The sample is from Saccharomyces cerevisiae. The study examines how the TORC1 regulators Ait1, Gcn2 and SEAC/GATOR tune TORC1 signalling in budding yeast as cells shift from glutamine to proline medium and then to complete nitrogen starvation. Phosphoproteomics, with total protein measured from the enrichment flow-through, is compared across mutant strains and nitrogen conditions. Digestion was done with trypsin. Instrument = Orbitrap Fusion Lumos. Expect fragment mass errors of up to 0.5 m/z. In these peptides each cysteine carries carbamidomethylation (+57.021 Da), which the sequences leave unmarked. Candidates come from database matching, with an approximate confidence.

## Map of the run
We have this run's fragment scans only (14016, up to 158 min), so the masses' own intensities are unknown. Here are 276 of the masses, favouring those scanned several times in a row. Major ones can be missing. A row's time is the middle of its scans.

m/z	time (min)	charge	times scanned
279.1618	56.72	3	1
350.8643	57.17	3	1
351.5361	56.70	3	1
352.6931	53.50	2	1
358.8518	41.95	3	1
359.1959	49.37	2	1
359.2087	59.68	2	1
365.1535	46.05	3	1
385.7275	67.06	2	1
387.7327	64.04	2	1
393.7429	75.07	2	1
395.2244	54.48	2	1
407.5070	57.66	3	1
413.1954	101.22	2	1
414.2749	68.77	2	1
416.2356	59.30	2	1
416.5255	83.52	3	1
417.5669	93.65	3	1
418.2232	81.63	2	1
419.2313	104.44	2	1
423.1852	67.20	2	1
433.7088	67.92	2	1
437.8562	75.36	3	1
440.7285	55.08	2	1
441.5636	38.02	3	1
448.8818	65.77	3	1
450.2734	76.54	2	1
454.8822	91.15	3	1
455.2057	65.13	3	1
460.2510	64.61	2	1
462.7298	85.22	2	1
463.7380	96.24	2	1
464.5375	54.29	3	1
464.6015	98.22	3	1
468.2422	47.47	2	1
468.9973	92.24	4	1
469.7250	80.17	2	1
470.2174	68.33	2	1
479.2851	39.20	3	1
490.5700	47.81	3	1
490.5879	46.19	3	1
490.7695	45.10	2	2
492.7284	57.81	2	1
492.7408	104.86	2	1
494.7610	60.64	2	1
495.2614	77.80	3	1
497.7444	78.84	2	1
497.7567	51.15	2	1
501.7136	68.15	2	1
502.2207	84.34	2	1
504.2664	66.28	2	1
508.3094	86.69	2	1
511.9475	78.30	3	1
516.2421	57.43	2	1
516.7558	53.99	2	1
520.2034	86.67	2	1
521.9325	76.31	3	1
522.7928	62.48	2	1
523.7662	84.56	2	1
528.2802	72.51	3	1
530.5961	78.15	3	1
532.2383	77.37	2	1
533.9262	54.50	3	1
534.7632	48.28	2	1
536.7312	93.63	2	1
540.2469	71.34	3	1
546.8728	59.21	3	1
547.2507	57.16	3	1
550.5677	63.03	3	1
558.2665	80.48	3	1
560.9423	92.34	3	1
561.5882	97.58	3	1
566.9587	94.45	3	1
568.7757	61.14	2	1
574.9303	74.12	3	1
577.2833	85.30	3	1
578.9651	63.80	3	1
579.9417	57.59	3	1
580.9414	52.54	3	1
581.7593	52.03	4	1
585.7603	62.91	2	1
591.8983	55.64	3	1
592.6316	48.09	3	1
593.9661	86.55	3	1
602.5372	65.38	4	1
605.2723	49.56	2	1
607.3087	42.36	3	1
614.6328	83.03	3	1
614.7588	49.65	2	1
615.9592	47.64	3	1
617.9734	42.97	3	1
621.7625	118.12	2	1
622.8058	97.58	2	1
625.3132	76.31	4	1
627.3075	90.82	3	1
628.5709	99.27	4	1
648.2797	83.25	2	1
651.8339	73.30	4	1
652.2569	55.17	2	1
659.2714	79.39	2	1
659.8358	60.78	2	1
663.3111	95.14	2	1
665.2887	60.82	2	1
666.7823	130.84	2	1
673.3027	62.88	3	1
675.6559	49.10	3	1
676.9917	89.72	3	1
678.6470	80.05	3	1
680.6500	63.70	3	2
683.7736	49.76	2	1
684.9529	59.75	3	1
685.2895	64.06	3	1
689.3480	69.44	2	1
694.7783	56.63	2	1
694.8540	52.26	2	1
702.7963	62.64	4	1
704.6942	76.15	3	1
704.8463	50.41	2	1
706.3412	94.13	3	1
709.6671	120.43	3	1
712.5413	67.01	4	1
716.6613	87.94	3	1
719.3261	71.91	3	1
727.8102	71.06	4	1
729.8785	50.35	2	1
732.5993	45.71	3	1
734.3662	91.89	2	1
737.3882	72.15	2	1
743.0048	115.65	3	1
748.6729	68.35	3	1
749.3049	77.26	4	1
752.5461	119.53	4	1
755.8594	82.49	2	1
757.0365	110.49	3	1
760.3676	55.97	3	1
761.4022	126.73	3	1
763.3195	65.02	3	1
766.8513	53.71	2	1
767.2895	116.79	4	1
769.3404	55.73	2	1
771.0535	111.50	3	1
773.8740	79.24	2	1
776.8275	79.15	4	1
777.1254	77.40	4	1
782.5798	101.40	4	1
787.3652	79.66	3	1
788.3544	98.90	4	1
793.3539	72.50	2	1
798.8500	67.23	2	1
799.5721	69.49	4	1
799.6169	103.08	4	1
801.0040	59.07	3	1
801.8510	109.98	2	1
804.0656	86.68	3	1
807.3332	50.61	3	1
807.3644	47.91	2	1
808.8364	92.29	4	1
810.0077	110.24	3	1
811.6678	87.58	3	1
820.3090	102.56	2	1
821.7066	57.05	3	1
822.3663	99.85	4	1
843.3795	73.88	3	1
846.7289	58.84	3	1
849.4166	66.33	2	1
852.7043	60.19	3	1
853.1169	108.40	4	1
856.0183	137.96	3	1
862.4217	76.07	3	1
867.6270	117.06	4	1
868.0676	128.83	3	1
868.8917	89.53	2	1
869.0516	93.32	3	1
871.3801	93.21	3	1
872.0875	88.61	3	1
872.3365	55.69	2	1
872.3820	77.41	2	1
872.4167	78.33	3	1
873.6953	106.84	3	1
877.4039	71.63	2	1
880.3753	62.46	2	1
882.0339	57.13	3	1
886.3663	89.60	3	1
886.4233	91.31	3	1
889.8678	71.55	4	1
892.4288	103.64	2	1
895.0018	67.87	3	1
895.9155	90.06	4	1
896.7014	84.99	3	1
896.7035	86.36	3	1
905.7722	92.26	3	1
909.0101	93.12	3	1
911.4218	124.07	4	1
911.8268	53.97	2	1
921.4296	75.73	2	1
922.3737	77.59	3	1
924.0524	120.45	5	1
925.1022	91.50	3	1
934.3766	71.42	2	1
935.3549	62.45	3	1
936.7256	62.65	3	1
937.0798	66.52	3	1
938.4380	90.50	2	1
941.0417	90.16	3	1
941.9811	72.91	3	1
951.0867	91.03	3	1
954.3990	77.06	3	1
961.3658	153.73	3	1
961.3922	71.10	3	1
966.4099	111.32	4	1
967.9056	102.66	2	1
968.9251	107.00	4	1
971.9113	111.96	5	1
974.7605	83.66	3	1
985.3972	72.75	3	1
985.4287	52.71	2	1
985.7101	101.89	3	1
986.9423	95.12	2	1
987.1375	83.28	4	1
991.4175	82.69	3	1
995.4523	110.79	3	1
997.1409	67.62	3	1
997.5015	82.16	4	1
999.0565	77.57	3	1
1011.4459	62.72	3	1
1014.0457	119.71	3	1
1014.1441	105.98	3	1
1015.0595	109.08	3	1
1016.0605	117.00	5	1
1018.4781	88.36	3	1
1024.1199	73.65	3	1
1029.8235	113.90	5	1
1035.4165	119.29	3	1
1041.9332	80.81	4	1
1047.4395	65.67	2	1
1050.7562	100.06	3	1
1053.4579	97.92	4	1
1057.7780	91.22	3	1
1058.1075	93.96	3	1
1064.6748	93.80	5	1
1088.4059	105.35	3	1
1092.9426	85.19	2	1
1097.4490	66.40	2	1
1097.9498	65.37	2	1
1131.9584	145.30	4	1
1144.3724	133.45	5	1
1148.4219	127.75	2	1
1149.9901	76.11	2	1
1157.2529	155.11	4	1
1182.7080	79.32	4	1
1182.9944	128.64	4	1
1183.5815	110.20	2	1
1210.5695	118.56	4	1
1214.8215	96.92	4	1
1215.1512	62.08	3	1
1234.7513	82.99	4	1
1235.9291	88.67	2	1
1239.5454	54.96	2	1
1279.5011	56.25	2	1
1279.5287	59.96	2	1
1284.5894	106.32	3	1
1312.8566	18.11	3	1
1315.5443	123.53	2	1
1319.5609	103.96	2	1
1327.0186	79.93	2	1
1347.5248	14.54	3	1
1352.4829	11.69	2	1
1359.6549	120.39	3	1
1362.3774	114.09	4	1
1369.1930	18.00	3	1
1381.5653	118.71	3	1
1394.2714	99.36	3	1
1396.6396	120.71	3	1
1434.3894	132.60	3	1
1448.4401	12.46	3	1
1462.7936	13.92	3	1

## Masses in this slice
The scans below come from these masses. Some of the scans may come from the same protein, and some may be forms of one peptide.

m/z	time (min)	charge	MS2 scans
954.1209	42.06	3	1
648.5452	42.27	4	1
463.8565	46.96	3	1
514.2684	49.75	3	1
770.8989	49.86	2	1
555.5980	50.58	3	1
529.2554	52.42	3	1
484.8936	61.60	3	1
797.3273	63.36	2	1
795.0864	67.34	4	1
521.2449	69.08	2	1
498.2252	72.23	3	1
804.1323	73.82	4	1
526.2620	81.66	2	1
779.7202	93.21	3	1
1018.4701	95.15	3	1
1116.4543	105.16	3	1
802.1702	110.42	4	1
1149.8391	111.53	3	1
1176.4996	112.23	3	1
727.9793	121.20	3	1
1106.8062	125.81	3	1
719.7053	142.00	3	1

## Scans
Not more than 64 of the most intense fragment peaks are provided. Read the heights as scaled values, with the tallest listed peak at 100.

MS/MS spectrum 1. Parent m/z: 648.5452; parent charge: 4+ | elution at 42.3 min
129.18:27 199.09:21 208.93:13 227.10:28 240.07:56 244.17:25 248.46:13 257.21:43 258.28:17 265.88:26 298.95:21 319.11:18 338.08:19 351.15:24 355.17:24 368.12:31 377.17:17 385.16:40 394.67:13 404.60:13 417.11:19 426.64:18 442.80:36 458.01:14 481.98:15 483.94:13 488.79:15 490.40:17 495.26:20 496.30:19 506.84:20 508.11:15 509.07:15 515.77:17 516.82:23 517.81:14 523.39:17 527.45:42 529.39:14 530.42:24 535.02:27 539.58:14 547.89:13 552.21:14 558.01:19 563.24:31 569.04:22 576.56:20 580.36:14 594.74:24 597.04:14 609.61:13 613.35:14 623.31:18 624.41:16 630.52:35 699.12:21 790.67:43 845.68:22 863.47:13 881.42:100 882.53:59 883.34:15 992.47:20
Interpreted peaks: y(7) = 881.42, y(13)^2 = 790.67, b(2) = 257.21, b(3) = 385.16, b(7)^2 = 442.80, y(2)-18 = 244.17, y(7)-18 = 863.47, y(8)-17 = 992.47, b(2)-17 = 240.07, b(3)-17 = 368.12, b(5)-18 = 623.31, y(1)-18 or b(2)^2 = 129.18, b(4)-18 or y(12)^3 = 495.26, y(4) or y(13)^3 = 527.45, y(10)^2 or a(5) = 613.35, y(7) 13C = 882.53
Possible identities:
1. QQQQQQDQPEQSEQPEQHQDK (fairly high, 90%)

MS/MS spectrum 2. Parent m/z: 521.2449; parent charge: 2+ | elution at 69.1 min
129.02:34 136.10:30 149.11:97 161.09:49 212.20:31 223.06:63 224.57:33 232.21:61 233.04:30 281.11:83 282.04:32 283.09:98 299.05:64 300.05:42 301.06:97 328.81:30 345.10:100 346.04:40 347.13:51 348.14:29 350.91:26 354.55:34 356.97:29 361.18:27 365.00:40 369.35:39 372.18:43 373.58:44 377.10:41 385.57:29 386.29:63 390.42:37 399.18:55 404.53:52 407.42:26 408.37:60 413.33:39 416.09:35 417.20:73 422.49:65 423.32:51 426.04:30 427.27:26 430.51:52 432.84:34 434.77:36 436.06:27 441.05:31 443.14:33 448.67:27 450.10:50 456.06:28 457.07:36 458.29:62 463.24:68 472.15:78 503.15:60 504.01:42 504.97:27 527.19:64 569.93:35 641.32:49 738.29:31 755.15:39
Interpreted peaks: y(2) = 232.21, y(3) = 345.10, y(4) = 458.29, b(4) = 417.20, y(6)-98 = 641.32, y(6)-18^2 = 361.18, a(2) = 161.09, parent-98^2 = 472.15
Possible identities:
1. TSNNS(+79.97)LLGR (fairly high, 90%)

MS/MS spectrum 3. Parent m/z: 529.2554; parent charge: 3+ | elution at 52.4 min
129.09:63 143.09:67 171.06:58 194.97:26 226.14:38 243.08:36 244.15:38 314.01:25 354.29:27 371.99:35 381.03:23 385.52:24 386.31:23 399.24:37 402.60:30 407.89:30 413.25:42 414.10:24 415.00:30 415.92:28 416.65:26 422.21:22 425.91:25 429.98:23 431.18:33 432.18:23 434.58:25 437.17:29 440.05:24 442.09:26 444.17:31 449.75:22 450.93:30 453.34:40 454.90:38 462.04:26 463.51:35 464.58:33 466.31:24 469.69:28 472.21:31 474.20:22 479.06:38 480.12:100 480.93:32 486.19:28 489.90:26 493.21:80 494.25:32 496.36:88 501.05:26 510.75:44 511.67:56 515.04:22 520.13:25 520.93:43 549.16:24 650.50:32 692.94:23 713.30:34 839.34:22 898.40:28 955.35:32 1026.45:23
Interpreted peaks: y(6) = 713.30, y(8) = 898.40, y(8)^2 = 449.75, y(9) = 955.35, y(10) = 1026.45, b(2) = 171.06, b(10)^2 = 437.17, y(1)-18 = 129.09, y(3)-18 = 354.29, a(2) = 143.09, y(3) or y(12)-98^3 = 371.99
Possible identities:
1. VAFGGQAGGQSSS(+79.97)PKK (medium, 75%)
2. VAFGGQAGGQSS(+79.97)SPKK (very low, 10%)
3. VAFGGQAGGQS(+79.97)SSPKK (very low, 10%)
Localization is not certain.

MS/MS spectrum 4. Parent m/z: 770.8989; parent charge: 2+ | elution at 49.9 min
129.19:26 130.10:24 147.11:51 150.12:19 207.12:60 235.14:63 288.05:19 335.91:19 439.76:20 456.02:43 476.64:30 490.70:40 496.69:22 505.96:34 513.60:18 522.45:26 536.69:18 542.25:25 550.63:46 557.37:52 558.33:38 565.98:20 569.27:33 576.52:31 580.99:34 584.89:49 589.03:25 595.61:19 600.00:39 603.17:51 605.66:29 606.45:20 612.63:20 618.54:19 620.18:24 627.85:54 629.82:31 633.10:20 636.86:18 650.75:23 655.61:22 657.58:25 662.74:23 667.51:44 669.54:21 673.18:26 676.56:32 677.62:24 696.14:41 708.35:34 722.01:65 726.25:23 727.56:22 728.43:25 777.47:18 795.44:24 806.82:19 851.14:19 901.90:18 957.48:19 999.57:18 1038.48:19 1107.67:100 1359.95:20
Interpreted peaks: y(1) = 147.11, y(7) = 726.25, y(13)^2 = 727.56, b(2) = 235.14, y(1)-18 = 129.19, y(8)-98 = 795.44, y(10)-98^2 = 505.96, y(11)-98 = 1107.67, b(12)-98^2 = 584.89, a(2) = 207.12, parent-98^2 = 722.01
Possible identities:
1. SFTPSKS(+79.97)PAPVSKK (fairly high, 90%)
2. SFTPS(+79.97)KSPAPVSKK (very low, 10%)
Localization is not certain.

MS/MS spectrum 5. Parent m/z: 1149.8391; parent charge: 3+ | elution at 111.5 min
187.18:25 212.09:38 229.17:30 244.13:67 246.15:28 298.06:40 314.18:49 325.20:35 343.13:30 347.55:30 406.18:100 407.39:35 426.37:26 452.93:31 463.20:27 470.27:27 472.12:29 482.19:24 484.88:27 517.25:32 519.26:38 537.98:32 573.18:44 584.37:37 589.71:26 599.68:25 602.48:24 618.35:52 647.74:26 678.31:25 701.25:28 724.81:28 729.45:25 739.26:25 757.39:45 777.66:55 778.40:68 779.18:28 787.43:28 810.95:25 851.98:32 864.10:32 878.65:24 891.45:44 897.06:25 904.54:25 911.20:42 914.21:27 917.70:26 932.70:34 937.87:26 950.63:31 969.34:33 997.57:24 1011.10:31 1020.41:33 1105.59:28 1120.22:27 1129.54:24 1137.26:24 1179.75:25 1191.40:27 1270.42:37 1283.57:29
Interpreted peaks: y(2) = 246.15, y(3) = 406.18, y(4) = 519.26, y(5) = 618.35, y(6) = 778.40, y(7) = 891.45, y(8) = 1020.41, b(4) = 470.27, b(7) = 757.39, b(9)^2 = 484.88, b(12) = 1283.57, b(14)^2 or a(7) = 729.45
Possible identities:
1. KNNLSAEPNLTTSSADDT(+79.97)DEENELCVICAR picked at isotope +1 (very low, 30%)
2. KNNLSAEPNLTTS(+79.97)SADDTDEENELCVICAR picked at isotope +1 (very low, 20%)
3. KNNLSAEPNLTTSS(+79.97)ADDTDEENELCVICAR picked at isotope +1 (very low, 20%)
4. KNNLSAEPNLT(+79.97)TSSADDTDEENELCVICAR picked at isotope +1 (very low, 5%)
Localization is not certain.

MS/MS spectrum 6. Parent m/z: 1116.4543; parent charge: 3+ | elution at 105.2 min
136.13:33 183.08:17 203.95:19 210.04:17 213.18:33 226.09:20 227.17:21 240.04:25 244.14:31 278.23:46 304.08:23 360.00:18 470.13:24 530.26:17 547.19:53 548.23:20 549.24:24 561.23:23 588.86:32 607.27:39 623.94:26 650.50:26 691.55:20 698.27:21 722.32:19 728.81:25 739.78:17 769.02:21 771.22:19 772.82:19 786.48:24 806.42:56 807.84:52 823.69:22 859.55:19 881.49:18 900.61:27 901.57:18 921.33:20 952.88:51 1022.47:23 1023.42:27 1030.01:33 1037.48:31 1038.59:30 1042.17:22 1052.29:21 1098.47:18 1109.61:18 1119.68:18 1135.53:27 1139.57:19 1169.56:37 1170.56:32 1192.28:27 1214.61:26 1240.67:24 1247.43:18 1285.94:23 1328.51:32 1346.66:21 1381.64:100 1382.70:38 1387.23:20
Interpreted peaks: y(4) = 547.19, y(7) = 806.42, y(8) = 921.33, y(9) = 1022.47, y(10) = 1169.56, y(12) = 1381.64, y(12)^2 = 691.55, y(4)-17 = 530.26, b(11)-18 = 1214.61, b(12)-17 = 1328.51, b(13)-98 = 1346.66, imm. Y = 136.13, y(4) 13C = 548.23, y(10) 13C = 1170.56, y(12) 13C = 1382.70
Possible identities:
1. GSS(+79.97)DVSSRECSLVYNEDPDFTDGTTPCDR picked at isotope +1 (very low, 30%)
2. GSSDVS(+79.97)SRECSLVYNEDPDFTDGTTPCDR picked at isotope +1 (very low, 25%)
3. GS(+79.97)SDVSSRECSLVYNEDPDFTDGTTPCDR picked at isotope +1 (very low, 15%)
4. GSSDVSS(+79.97)RECSLVYNEDPDFTDGTTPCDR picked at isotope +1 (very low, 15%)
Localization is not certain.

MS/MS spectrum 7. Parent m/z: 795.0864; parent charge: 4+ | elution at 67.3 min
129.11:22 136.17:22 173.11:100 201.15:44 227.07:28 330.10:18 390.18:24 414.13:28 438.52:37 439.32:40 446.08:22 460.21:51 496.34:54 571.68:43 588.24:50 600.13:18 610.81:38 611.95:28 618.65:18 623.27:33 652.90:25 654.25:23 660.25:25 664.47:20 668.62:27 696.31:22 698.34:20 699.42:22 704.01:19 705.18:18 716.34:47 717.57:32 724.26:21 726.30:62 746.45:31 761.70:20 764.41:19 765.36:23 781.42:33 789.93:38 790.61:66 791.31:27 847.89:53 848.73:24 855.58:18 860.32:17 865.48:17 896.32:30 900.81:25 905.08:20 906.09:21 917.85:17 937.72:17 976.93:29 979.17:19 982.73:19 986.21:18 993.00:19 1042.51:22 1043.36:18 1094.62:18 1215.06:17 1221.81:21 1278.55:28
Interpreted peaks: y(9)^2 = 496.34, y(11)^2 = 610.81, y(15)^2 = 847.89, y(16)^2 = 905.08, y(18)^2 = 1042.51, y(21)^2 = 1221.81, b(2) = 201.15, b(3) = 330.10, b(6) = 623.27, b(8) = 865.48, b(10) = 1094.62, b(15)-18^2 = 855.58, a(2) = 173.11
Possible identities:
1. SLEVGHIETQDCNDEDDNDDGERTNSGR (high, 99%)

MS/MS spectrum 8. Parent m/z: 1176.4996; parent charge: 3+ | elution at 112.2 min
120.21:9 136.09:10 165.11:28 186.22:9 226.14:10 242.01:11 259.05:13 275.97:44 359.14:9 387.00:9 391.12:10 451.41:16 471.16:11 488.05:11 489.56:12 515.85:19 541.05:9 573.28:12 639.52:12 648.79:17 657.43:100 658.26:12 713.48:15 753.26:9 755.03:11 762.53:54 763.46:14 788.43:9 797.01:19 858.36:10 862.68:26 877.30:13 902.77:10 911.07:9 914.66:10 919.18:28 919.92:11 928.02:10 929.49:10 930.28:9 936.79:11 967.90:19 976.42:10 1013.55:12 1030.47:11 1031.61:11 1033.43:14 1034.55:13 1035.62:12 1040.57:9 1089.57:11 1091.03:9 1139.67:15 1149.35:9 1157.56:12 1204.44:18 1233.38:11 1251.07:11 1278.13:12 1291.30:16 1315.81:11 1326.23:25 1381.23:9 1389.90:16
Interpreted peaks: y(6)^2 = 387.00, y(7)^2 = 451.41, y(8) = 1030.47, y(8)^2 = 515.85, y(9)^2 = 573.28, y(11)^2 = 657.43, y(13)^2 = 762.53, y(16)^2 = 967.90, y(23)^2 = 1326.23, b(2) = 275.97, b(3) = 391.12, b(7) = 877.30, y(8)-17 = 1013.55, y(15)-98^2 = 862.68, y(17)-98^2 = 976.42, y(18)-98^2 = 1033.43, y(19)-98^2 = 1091.03, b(2)-17 = 259.05, b(4)-18 = 488.05, y(16)-98^2 or b(16)^2 = 919.18
Possible identities:
1. FQDDEQNAGEDDNDIMS(+79.97)PLPADEEAELQRR (high, 99%)

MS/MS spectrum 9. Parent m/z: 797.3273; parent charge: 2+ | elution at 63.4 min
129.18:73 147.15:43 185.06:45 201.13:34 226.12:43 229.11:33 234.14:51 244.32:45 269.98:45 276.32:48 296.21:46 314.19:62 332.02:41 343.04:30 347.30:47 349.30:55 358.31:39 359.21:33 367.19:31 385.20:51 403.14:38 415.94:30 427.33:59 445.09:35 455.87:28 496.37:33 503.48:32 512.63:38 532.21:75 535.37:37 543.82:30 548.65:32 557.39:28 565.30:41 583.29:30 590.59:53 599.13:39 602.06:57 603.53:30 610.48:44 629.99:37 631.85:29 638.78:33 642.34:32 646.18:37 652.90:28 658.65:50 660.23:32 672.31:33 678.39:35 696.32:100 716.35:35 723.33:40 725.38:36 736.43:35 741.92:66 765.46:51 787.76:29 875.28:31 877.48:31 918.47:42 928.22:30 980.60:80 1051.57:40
Interpreted peaks: y(1) = 147.15, y(2) = 234.14, y(3) = 349.30, y(5) = 599.13, y(6) = 696.32, y(8)^2 = 496.37, b(2) = 229.11, b(4) = 445.09, y(10)-98 = 1051.57, a(2) = 201.13
Possible identities:
1. IDDTASQS(+79.97)PSYDSK (fairly high, 95%)

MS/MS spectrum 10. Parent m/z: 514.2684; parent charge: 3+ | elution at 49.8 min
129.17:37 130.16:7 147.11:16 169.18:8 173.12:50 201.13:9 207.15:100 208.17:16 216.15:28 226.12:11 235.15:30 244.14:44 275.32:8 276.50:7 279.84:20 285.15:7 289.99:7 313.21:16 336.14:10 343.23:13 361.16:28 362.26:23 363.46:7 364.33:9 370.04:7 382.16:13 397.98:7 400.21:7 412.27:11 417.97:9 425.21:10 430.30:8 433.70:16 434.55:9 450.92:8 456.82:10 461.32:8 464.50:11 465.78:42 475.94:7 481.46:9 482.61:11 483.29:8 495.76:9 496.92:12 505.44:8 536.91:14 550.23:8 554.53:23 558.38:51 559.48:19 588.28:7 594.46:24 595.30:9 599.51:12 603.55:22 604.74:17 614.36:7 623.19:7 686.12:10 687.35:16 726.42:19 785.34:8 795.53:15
Same neutral mass as scan 4, at another charge and at about the same time. Recurring here: scan 4's b(2), y(1) and y(7).
Interpreted peaks: y(1) = 147.11, y(2) = 275.32, y(3) = 362.26, y(4) = 461.32, y(5) = 558.38, y(5)^2 = 279.84, y(7) = 726.42, y(11)^2 = 603.55, b(2) = 235.15, b(3) = 336.14, b(8)^2 = 456.82, b(13)^3 = 465.78, y(1)-18 = 129.17, y(8)-98 = 795.53, b(9)-18^2 = 483.29, a(2) = 207.15, y(5) 13C = 559.48
Possible identities:
1. SFTPSKS(+79.97)PAPVSKK (fairly high, 90%)
2. SFTPS(+79.97)KSPAPVSKK (very low, 10%)
Localization is not certain.

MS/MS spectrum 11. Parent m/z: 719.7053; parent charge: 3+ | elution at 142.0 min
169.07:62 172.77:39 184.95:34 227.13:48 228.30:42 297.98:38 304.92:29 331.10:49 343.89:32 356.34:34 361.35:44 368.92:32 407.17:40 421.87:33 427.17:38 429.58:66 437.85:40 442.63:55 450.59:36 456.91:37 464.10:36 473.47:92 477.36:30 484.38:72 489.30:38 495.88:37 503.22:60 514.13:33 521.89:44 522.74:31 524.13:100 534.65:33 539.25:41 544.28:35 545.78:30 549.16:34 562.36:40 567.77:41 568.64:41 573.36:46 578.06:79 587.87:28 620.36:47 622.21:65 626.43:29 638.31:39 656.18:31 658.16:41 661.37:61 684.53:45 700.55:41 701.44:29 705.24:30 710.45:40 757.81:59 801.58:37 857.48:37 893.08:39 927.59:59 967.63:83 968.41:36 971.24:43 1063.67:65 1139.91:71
Interpreted peaks: y(3) = 331.10, y(5) = 573.36, y(9) = 967.63, y(9)^2 = 484.38, b(5)^2 = 304.92, b(9)^2 = 521.89, b(8)-18^2 = 477.36
Possible identities:
1. ARVDS(+79.97)FTNAFPAILEIPSK picked at isotope +1 (fairly high, 85%)
2. ARVDSFT(+79.97)NAFPAILEIPSK picked at isotope +1 (very low, 15%)
Localization is not certain.

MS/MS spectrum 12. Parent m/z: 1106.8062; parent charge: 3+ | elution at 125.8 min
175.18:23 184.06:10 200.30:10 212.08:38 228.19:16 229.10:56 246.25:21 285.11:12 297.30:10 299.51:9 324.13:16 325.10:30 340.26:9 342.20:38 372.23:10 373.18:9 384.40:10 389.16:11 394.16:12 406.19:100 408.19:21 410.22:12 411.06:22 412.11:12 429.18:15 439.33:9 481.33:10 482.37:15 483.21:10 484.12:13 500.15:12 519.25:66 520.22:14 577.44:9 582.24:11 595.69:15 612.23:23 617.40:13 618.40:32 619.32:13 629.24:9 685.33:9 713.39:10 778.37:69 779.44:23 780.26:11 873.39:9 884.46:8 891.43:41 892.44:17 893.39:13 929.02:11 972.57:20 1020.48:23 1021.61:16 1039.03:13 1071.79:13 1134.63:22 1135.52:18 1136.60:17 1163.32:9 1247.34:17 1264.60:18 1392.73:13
Interpreted peaks: y(1) = 175.18, y(2) = 246.25, y(3) = 406.19, y(4) = 519.25, y(5) = 618.40, y(6) = 778.37, y(7) = 891.43, y(8) = 1020.48, y(11) = 1392.73, y(17)^2 = 1039.03, b(2) = 229.10, b(3) = 342.20, b(4) = 429.18, b(6) = 629.24, y(2)-18 = 228.19, y(3)-17 = 389.16, b(2)-17 = 212.08, b(3)-18 = 324.13, b(6)-17 = 612.23, y(9) or y(20)-98^2 = 1134.63, y(4) 13C = 520.22, y(5) 13C = 619.32, y(6) 13C = 779.44, y(7) 13C = 892.44, y(8) 13C = 1021.61
Possible identities:
1. NNLSAEPNLTTSS(+79.97)ADDTDEENELCVICAR (very low, 25%)
2. NNLSAEPNLT(+79.97)TSSADDTDEENELCVICAR (very low, 20%)
3. NNLSAEPNLTTSSADDT(+79.97)DEENELCVICAR (very low, 15%)
4. NNLSAEPNLTT(+79.97)SSADDTDEENELCVICAR (very low, 15%)
Localization is not certain.

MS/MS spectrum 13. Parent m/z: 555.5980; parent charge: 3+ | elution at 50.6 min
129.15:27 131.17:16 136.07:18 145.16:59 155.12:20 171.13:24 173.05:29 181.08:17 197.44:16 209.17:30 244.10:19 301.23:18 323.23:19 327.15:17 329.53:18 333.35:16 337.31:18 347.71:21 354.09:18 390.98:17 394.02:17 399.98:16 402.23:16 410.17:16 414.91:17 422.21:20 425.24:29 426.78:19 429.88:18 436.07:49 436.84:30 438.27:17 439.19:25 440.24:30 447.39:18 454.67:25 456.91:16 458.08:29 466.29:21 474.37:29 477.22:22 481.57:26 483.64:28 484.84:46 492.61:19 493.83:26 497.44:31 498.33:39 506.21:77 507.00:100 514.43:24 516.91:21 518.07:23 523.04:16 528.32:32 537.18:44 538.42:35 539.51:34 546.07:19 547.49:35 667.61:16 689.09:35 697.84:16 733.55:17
Interpreted peaks: y(2) = 244.10, y(3) = 425.24, y(8)^2 = 484.84, y(9)^2 = 528.32, y(13)^3 = 498.33, b(2) = 173.05, b(9)^2 = 456.91, y(1)-18 = 129.15, y(4)-98 = 440.24, y(8)-98^2 = 436.07, b(2)-18 = 155.12, a(2) = 145.16, parent-98^3 = 523.04
Possible identities:
1. TANSVHSNTQSLT(+79.97)PK (fairly high, 90%)

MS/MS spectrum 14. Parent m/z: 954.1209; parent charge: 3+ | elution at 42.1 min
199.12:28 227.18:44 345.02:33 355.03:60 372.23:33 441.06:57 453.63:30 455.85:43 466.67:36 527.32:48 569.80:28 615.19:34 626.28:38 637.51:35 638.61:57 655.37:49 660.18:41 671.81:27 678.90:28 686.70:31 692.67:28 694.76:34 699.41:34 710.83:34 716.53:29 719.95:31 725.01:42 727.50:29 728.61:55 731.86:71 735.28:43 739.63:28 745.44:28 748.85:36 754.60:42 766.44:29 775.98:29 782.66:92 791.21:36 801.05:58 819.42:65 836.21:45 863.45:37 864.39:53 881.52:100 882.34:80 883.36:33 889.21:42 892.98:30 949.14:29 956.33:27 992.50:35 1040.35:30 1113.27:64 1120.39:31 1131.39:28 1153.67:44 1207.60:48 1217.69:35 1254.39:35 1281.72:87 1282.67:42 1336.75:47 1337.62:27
Interpreted peaks: y(4) = 527.32, y(5) = 655.37, y(7) = 881.52, y(9)^2 = 569.80, y(17)^2 = 1040.35, b(7)^2 = 455.85, b(9) = 1153.67, b(10) = 1281.72, b(12)^2 = 754.60, y(6)-18 = 766.44, b(12)-18^2 = 745.44, b(10) 13C = 1282.67
Possible identities:
1. LRQQQQQQDQPEQSEQPEQHQDK (fairly high, 90%)

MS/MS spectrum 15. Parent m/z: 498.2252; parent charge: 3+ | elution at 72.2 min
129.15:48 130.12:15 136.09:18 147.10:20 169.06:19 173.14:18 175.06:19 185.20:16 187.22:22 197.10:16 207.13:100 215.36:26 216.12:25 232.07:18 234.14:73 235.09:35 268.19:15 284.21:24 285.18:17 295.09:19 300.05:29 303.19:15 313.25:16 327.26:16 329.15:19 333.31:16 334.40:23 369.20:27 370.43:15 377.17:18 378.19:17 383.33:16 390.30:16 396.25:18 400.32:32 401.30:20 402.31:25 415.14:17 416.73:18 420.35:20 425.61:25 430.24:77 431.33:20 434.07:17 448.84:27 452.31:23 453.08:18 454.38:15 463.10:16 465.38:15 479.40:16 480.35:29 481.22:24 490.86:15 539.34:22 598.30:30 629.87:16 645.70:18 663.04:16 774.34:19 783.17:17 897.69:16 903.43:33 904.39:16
Interpreted peaks: y(1) = 147.10, y(2) = 234.14, y(3) = 333.31, y(4) = 430.24, y(6) = 598.30, y(7)^2 = 383.33, y(9)^2 = 490.86, y(10)^2 = 539.34, y(11)^2 = 629.87, y(1)-18 = 129.15, b(4)-98 = 415.14, a(2) = 207.13, y(4) 13C = 431.33
Possible identities:
1. SFT(+79.97)PSKS(+79.97)PAPVSK (fairly high, 85%)
2. SFT(+79.97)PS(+79.97)KSPAPVSK (very low, 10%)
Localization is not certain.

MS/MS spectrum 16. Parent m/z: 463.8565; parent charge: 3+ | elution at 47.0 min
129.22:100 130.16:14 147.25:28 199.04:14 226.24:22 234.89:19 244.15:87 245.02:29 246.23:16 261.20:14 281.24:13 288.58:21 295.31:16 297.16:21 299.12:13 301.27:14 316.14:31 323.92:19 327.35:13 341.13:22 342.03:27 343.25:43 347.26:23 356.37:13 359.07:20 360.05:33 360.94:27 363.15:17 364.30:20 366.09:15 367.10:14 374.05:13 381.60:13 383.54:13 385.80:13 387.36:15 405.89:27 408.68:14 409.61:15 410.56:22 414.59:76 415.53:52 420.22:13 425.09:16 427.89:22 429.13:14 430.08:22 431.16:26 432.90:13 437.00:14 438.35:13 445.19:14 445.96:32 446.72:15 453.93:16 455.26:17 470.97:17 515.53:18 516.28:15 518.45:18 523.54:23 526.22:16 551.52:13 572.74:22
Interpreted peaks: nothing assigned
Possible identities: unknown

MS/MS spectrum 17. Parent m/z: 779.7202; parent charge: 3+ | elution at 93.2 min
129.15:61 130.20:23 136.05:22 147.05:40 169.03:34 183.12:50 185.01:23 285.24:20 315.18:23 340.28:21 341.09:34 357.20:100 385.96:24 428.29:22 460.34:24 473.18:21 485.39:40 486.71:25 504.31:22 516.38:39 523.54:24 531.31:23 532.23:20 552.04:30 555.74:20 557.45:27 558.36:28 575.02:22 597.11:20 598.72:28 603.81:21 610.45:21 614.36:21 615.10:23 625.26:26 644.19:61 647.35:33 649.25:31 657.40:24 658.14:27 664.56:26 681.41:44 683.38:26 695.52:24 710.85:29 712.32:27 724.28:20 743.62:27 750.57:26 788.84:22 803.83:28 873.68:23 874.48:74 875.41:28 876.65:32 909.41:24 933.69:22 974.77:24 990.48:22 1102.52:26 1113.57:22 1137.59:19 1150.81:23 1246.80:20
Interpreted peaks: nothing assigned
Possible identities: unknown

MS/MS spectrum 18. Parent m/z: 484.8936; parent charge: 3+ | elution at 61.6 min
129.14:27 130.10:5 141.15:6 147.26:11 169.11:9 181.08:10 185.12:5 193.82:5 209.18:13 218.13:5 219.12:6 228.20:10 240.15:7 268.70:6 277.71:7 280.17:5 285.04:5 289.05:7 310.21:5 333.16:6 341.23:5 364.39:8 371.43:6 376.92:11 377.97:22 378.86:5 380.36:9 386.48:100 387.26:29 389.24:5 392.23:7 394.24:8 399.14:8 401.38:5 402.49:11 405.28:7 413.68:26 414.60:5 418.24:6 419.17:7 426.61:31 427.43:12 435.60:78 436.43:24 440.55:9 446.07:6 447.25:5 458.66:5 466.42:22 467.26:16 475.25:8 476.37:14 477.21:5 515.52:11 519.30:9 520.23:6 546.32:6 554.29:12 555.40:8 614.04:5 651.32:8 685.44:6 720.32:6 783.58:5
Interpreted peaks: y(1) = 147.26, y(2) = 218.13, y(4) = 386.48, y(6) = 554.29, y(10)^3 = 376.92, y(1)-18 = 129.14, y(10)-98^2 = 515.52, b(2)-18 = 209.18
Possible identities:
1. EPVKT(+79.97)PS(+79.97)PAPAAK (high, 99%)

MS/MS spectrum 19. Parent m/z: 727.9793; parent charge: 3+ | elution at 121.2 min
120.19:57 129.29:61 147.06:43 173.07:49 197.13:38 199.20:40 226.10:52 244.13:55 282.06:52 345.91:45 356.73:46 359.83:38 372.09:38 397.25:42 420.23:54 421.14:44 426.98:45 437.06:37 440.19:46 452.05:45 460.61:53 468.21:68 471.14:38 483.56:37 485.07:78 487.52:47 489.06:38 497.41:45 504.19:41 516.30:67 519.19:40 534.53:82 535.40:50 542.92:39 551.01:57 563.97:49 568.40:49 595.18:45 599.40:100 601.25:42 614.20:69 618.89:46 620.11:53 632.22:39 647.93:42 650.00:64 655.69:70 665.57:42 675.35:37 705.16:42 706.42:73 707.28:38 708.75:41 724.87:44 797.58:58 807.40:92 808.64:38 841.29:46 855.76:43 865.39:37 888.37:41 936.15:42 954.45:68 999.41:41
Interpreted peaks: nothing assigned
Possible identities: none found

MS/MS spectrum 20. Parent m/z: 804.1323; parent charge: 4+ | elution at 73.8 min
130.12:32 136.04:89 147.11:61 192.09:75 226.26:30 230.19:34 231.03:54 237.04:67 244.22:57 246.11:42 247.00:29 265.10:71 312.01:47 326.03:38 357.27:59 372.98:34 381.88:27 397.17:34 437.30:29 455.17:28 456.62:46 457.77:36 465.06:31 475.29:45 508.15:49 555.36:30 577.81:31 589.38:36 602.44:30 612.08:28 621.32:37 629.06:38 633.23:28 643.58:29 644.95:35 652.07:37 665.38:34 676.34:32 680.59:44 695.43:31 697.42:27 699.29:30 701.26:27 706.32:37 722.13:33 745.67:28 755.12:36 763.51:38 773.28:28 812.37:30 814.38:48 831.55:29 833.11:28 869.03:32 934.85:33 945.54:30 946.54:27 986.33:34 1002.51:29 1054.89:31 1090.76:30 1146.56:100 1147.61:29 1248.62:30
Interpreted peaks: y(1) = 147.11, y(2) = 246.11, y(4) = 475.29, y(5) = 589.38, y(8) = 945.54, y(9) = 1002.51, y(11) = 1146.56, y(18)^2 = 986.33, b(2) = 265.10, b(4) = 508.15, b(5) = 621.32, b(15)^2 = 934.85, a(2) = 237.04, y(7) or y(22)^3 = 831.55, imm. Y = 136.04, y(11) 13C = 1147.61
Possible identities:
1. YTDQITEYNNNRIENAQGSGNNQNTQVK (high, 99%)

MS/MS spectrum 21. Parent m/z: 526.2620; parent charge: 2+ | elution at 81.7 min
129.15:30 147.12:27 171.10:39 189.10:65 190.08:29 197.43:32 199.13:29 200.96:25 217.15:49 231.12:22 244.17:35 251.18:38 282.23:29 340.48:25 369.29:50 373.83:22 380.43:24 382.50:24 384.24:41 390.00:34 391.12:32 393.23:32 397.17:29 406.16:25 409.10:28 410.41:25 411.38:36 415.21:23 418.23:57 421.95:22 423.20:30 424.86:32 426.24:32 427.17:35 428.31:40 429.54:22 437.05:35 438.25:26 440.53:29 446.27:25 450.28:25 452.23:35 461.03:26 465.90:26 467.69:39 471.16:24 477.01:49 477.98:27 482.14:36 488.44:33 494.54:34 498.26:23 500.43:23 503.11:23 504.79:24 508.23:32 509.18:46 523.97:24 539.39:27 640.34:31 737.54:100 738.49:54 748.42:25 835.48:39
Interpreted peaks: y(1) = 147.12, y(2) = 244.17, y(3) = 411.38, y(7) = 835.48, y(7)^2 = 418.23, b(2) = 217.15, b(4) = 415.21, y(1)-18 = 129.15, y(4)-98 = 426.24, y(5)-98 = 539.39, y(6)-98 = 640.34, y(7)-98 = 737.54, b(2)-18 = 199.13, b(4)-18 = 397.17, a(2) = 189.10, parent-98^2 = 477.01
Possible identities:
1. SEPTIIS(+79.97)PK (high, 99%)

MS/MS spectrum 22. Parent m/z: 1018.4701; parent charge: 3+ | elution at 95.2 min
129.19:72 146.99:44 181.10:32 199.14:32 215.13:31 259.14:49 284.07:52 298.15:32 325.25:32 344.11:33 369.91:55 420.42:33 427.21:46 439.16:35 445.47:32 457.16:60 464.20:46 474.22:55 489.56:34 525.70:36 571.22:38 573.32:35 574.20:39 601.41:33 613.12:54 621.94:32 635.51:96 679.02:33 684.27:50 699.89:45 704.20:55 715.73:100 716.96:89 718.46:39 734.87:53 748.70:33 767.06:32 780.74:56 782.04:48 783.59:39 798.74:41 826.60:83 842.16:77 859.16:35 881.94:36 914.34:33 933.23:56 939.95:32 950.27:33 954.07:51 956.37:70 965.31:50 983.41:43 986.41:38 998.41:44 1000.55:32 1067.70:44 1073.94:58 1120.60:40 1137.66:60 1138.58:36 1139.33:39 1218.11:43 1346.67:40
Interpreted peaks: y(1) = 146.99, y(4) = 420.42, y(7) = 635.51, b(5) = 474.22, b(9) = 826.60, b(11) = 1000.55, b(13)^2 = 601.41, b(15)^2 = 715.73, y(1)-18 = 129.19, y(12)-98 = 1137.66, y(12)-98 13C = 1138.58
Possible identities:
1. KGSSNPPSASSSNNNFLQATFS(+79.97)NGASTATK picked at isotope +1 (very low, 25%)
2. KGSSNPPSASSSNNNFLQATFSNGAS(+79.97)TATK picked at isotope +1 (very low, 25%)
3. KGSSNPPSASSSNNNFLQAT(+79.97)FSNGASTATK picked at isotope +1 (very low, 25%)
Localization is not certain.

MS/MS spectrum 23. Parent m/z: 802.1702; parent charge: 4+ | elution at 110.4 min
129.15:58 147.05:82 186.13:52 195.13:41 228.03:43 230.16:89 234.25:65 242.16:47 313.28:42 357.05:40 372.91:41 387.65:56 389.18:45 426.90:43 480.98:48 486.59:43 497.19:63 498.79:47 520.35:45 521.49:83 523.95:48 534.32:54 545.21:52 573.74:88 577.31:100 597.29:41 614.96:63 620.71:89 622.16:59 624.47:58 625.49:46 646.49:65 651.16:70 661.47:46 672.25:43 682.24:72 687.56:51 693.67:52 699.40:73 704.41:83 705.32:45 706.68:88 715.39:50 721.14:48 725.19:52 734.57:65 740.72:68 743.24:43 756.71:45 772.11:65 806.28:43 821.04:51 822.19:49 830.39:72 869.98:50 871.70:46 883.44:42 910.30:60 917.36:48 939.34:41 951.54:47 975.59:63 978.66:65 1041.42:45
Interpreted peaks: y(1) = 147.05, y(2) = 234.25, y(5) = 521.49, y(9) = 975.59, b(2) = 230.16
Possible identities:
1. TQT(+79.97)QPPSHLLSTSRSNTSLLNLQVSSLSK picked at isotope +1 (very low, 35%)
2. TQTQPPS(+79.97)HLLSTSRSNTSLLNLQVSSLSK picked at isotope +1 (very low, 15%)
3. T(+79.97)QTQPPSHLLSTSRSNTSLLNLQVSSLSK picked at isotope +1 (very low, 10%)
4. TQTQPPSHLLS(+79.97)TSRSNTSLLNLQVSSLSK picked at isotope +1 (very low, 5%)
Localization is not certain.

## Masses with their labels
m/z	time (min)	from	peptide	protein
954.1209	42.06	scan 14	LRQQQQQQDQPEQSEQPEQHQDK	RPN10
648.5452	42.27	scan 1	QQQQQQDQPEQSEQPEQHQDK	RPN10
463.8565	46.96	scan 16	unknown	-
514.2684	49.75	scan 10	SFTPSKS(+79.97)PAPVSKK (site uncertain)	ABP1
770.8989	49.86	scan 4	SFTPSKS(+79.97)PAPVSKK (site uncertain)	ABP1
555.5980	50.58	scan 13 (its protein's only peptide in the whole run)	TANSVHSNTQSLT(+79.97)PK	MTC4 (rests on one peptide)
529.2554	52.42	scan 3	VAFGGQAGGQSSS(+79.97)PKK (site uncertain)	ELA1
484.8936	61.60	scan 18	EPVKT(+79.97)PS(+79.97)PAPAAK	ABP1
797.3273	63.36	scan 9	IDDTASQS(+79.97)PSYDSK	BUL2
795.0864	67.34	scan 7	SLEVGHIETQDCNDEDDNDDGERTNSGR	UBP12
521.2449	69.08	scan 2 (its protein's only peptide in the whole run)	TSNNS(+79.97)LLGR	YPR003C (rests on one peptide)
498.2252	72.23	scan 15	SFT(+79.97)PSKS(+79.97)PAPVSK (site uncertain)	ABP1
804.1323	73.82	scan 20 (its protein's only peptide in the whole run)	YTDQITEYNNNRIENAQGSGNNQNTQVK	TRL1 (rests on one peptide)
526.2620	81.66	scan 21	SEPTIIS(+79.97)PK	ABP1
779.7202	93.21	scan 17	unknown	-
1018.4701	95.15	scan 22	KGSSNPPSASSSNNNFLQATFS(+79.97)NGASTATK picked at isotope +1 (only a guess)	BUL2, if the peptide is right
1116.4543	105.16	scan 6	GSS(+79.97)DVSSRECSLVYNEDPDFTDGTTPCDR picked at isotope +1 (only a guess)	UBP12, if the peptide is right
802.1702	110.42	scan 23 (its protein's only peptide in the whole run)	TQT(+79.97)QPPSHLLSTSRSNTSLLNLQVSSLSK picked at isotope +1 (only a guess)	AGE2, if the peptide is right (rests on one peptide)
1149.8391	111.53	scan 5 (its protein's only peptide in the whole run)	KNNLSAEPNLTTSSADDT(+79.97)DEENELCVICAR picked at isotope +1 (only a guess)	HEL2, if the peptide is right (rests on one peptide)
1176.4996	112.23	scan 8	FQDDEQNAGEDDNDIMS(+79.97)PLPADEEAELQRR	MCM3
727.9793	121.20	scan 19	unknown	-
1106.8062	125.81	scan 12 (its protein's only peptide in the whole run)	NNLSAEPNLTTSS(+79.97)ADDTDEENELCVICAR (only a guess)	HEL2, if the peptide is right (rests on one peptide)
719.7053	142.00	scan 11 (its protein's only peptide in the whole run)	ARVDS(+79.97)FTNAFPAILEIPSK picked at isotope +1 (site uncertain)	VMA7 (rests on one peptide)

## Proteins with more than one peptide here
- Scans 1 and 14: 2 peptides of 26S proteasome regulatory subunit RPN10 (RPN10, P38886). These scans cover residues 246-268 of its 268 residues.
- Scans 4, 10, 15, 18 and 21: 4 peptides of Actin-binding protein (ABP1, P15891). These scans cover residues 163-189 and 383-391 of its 592 residues.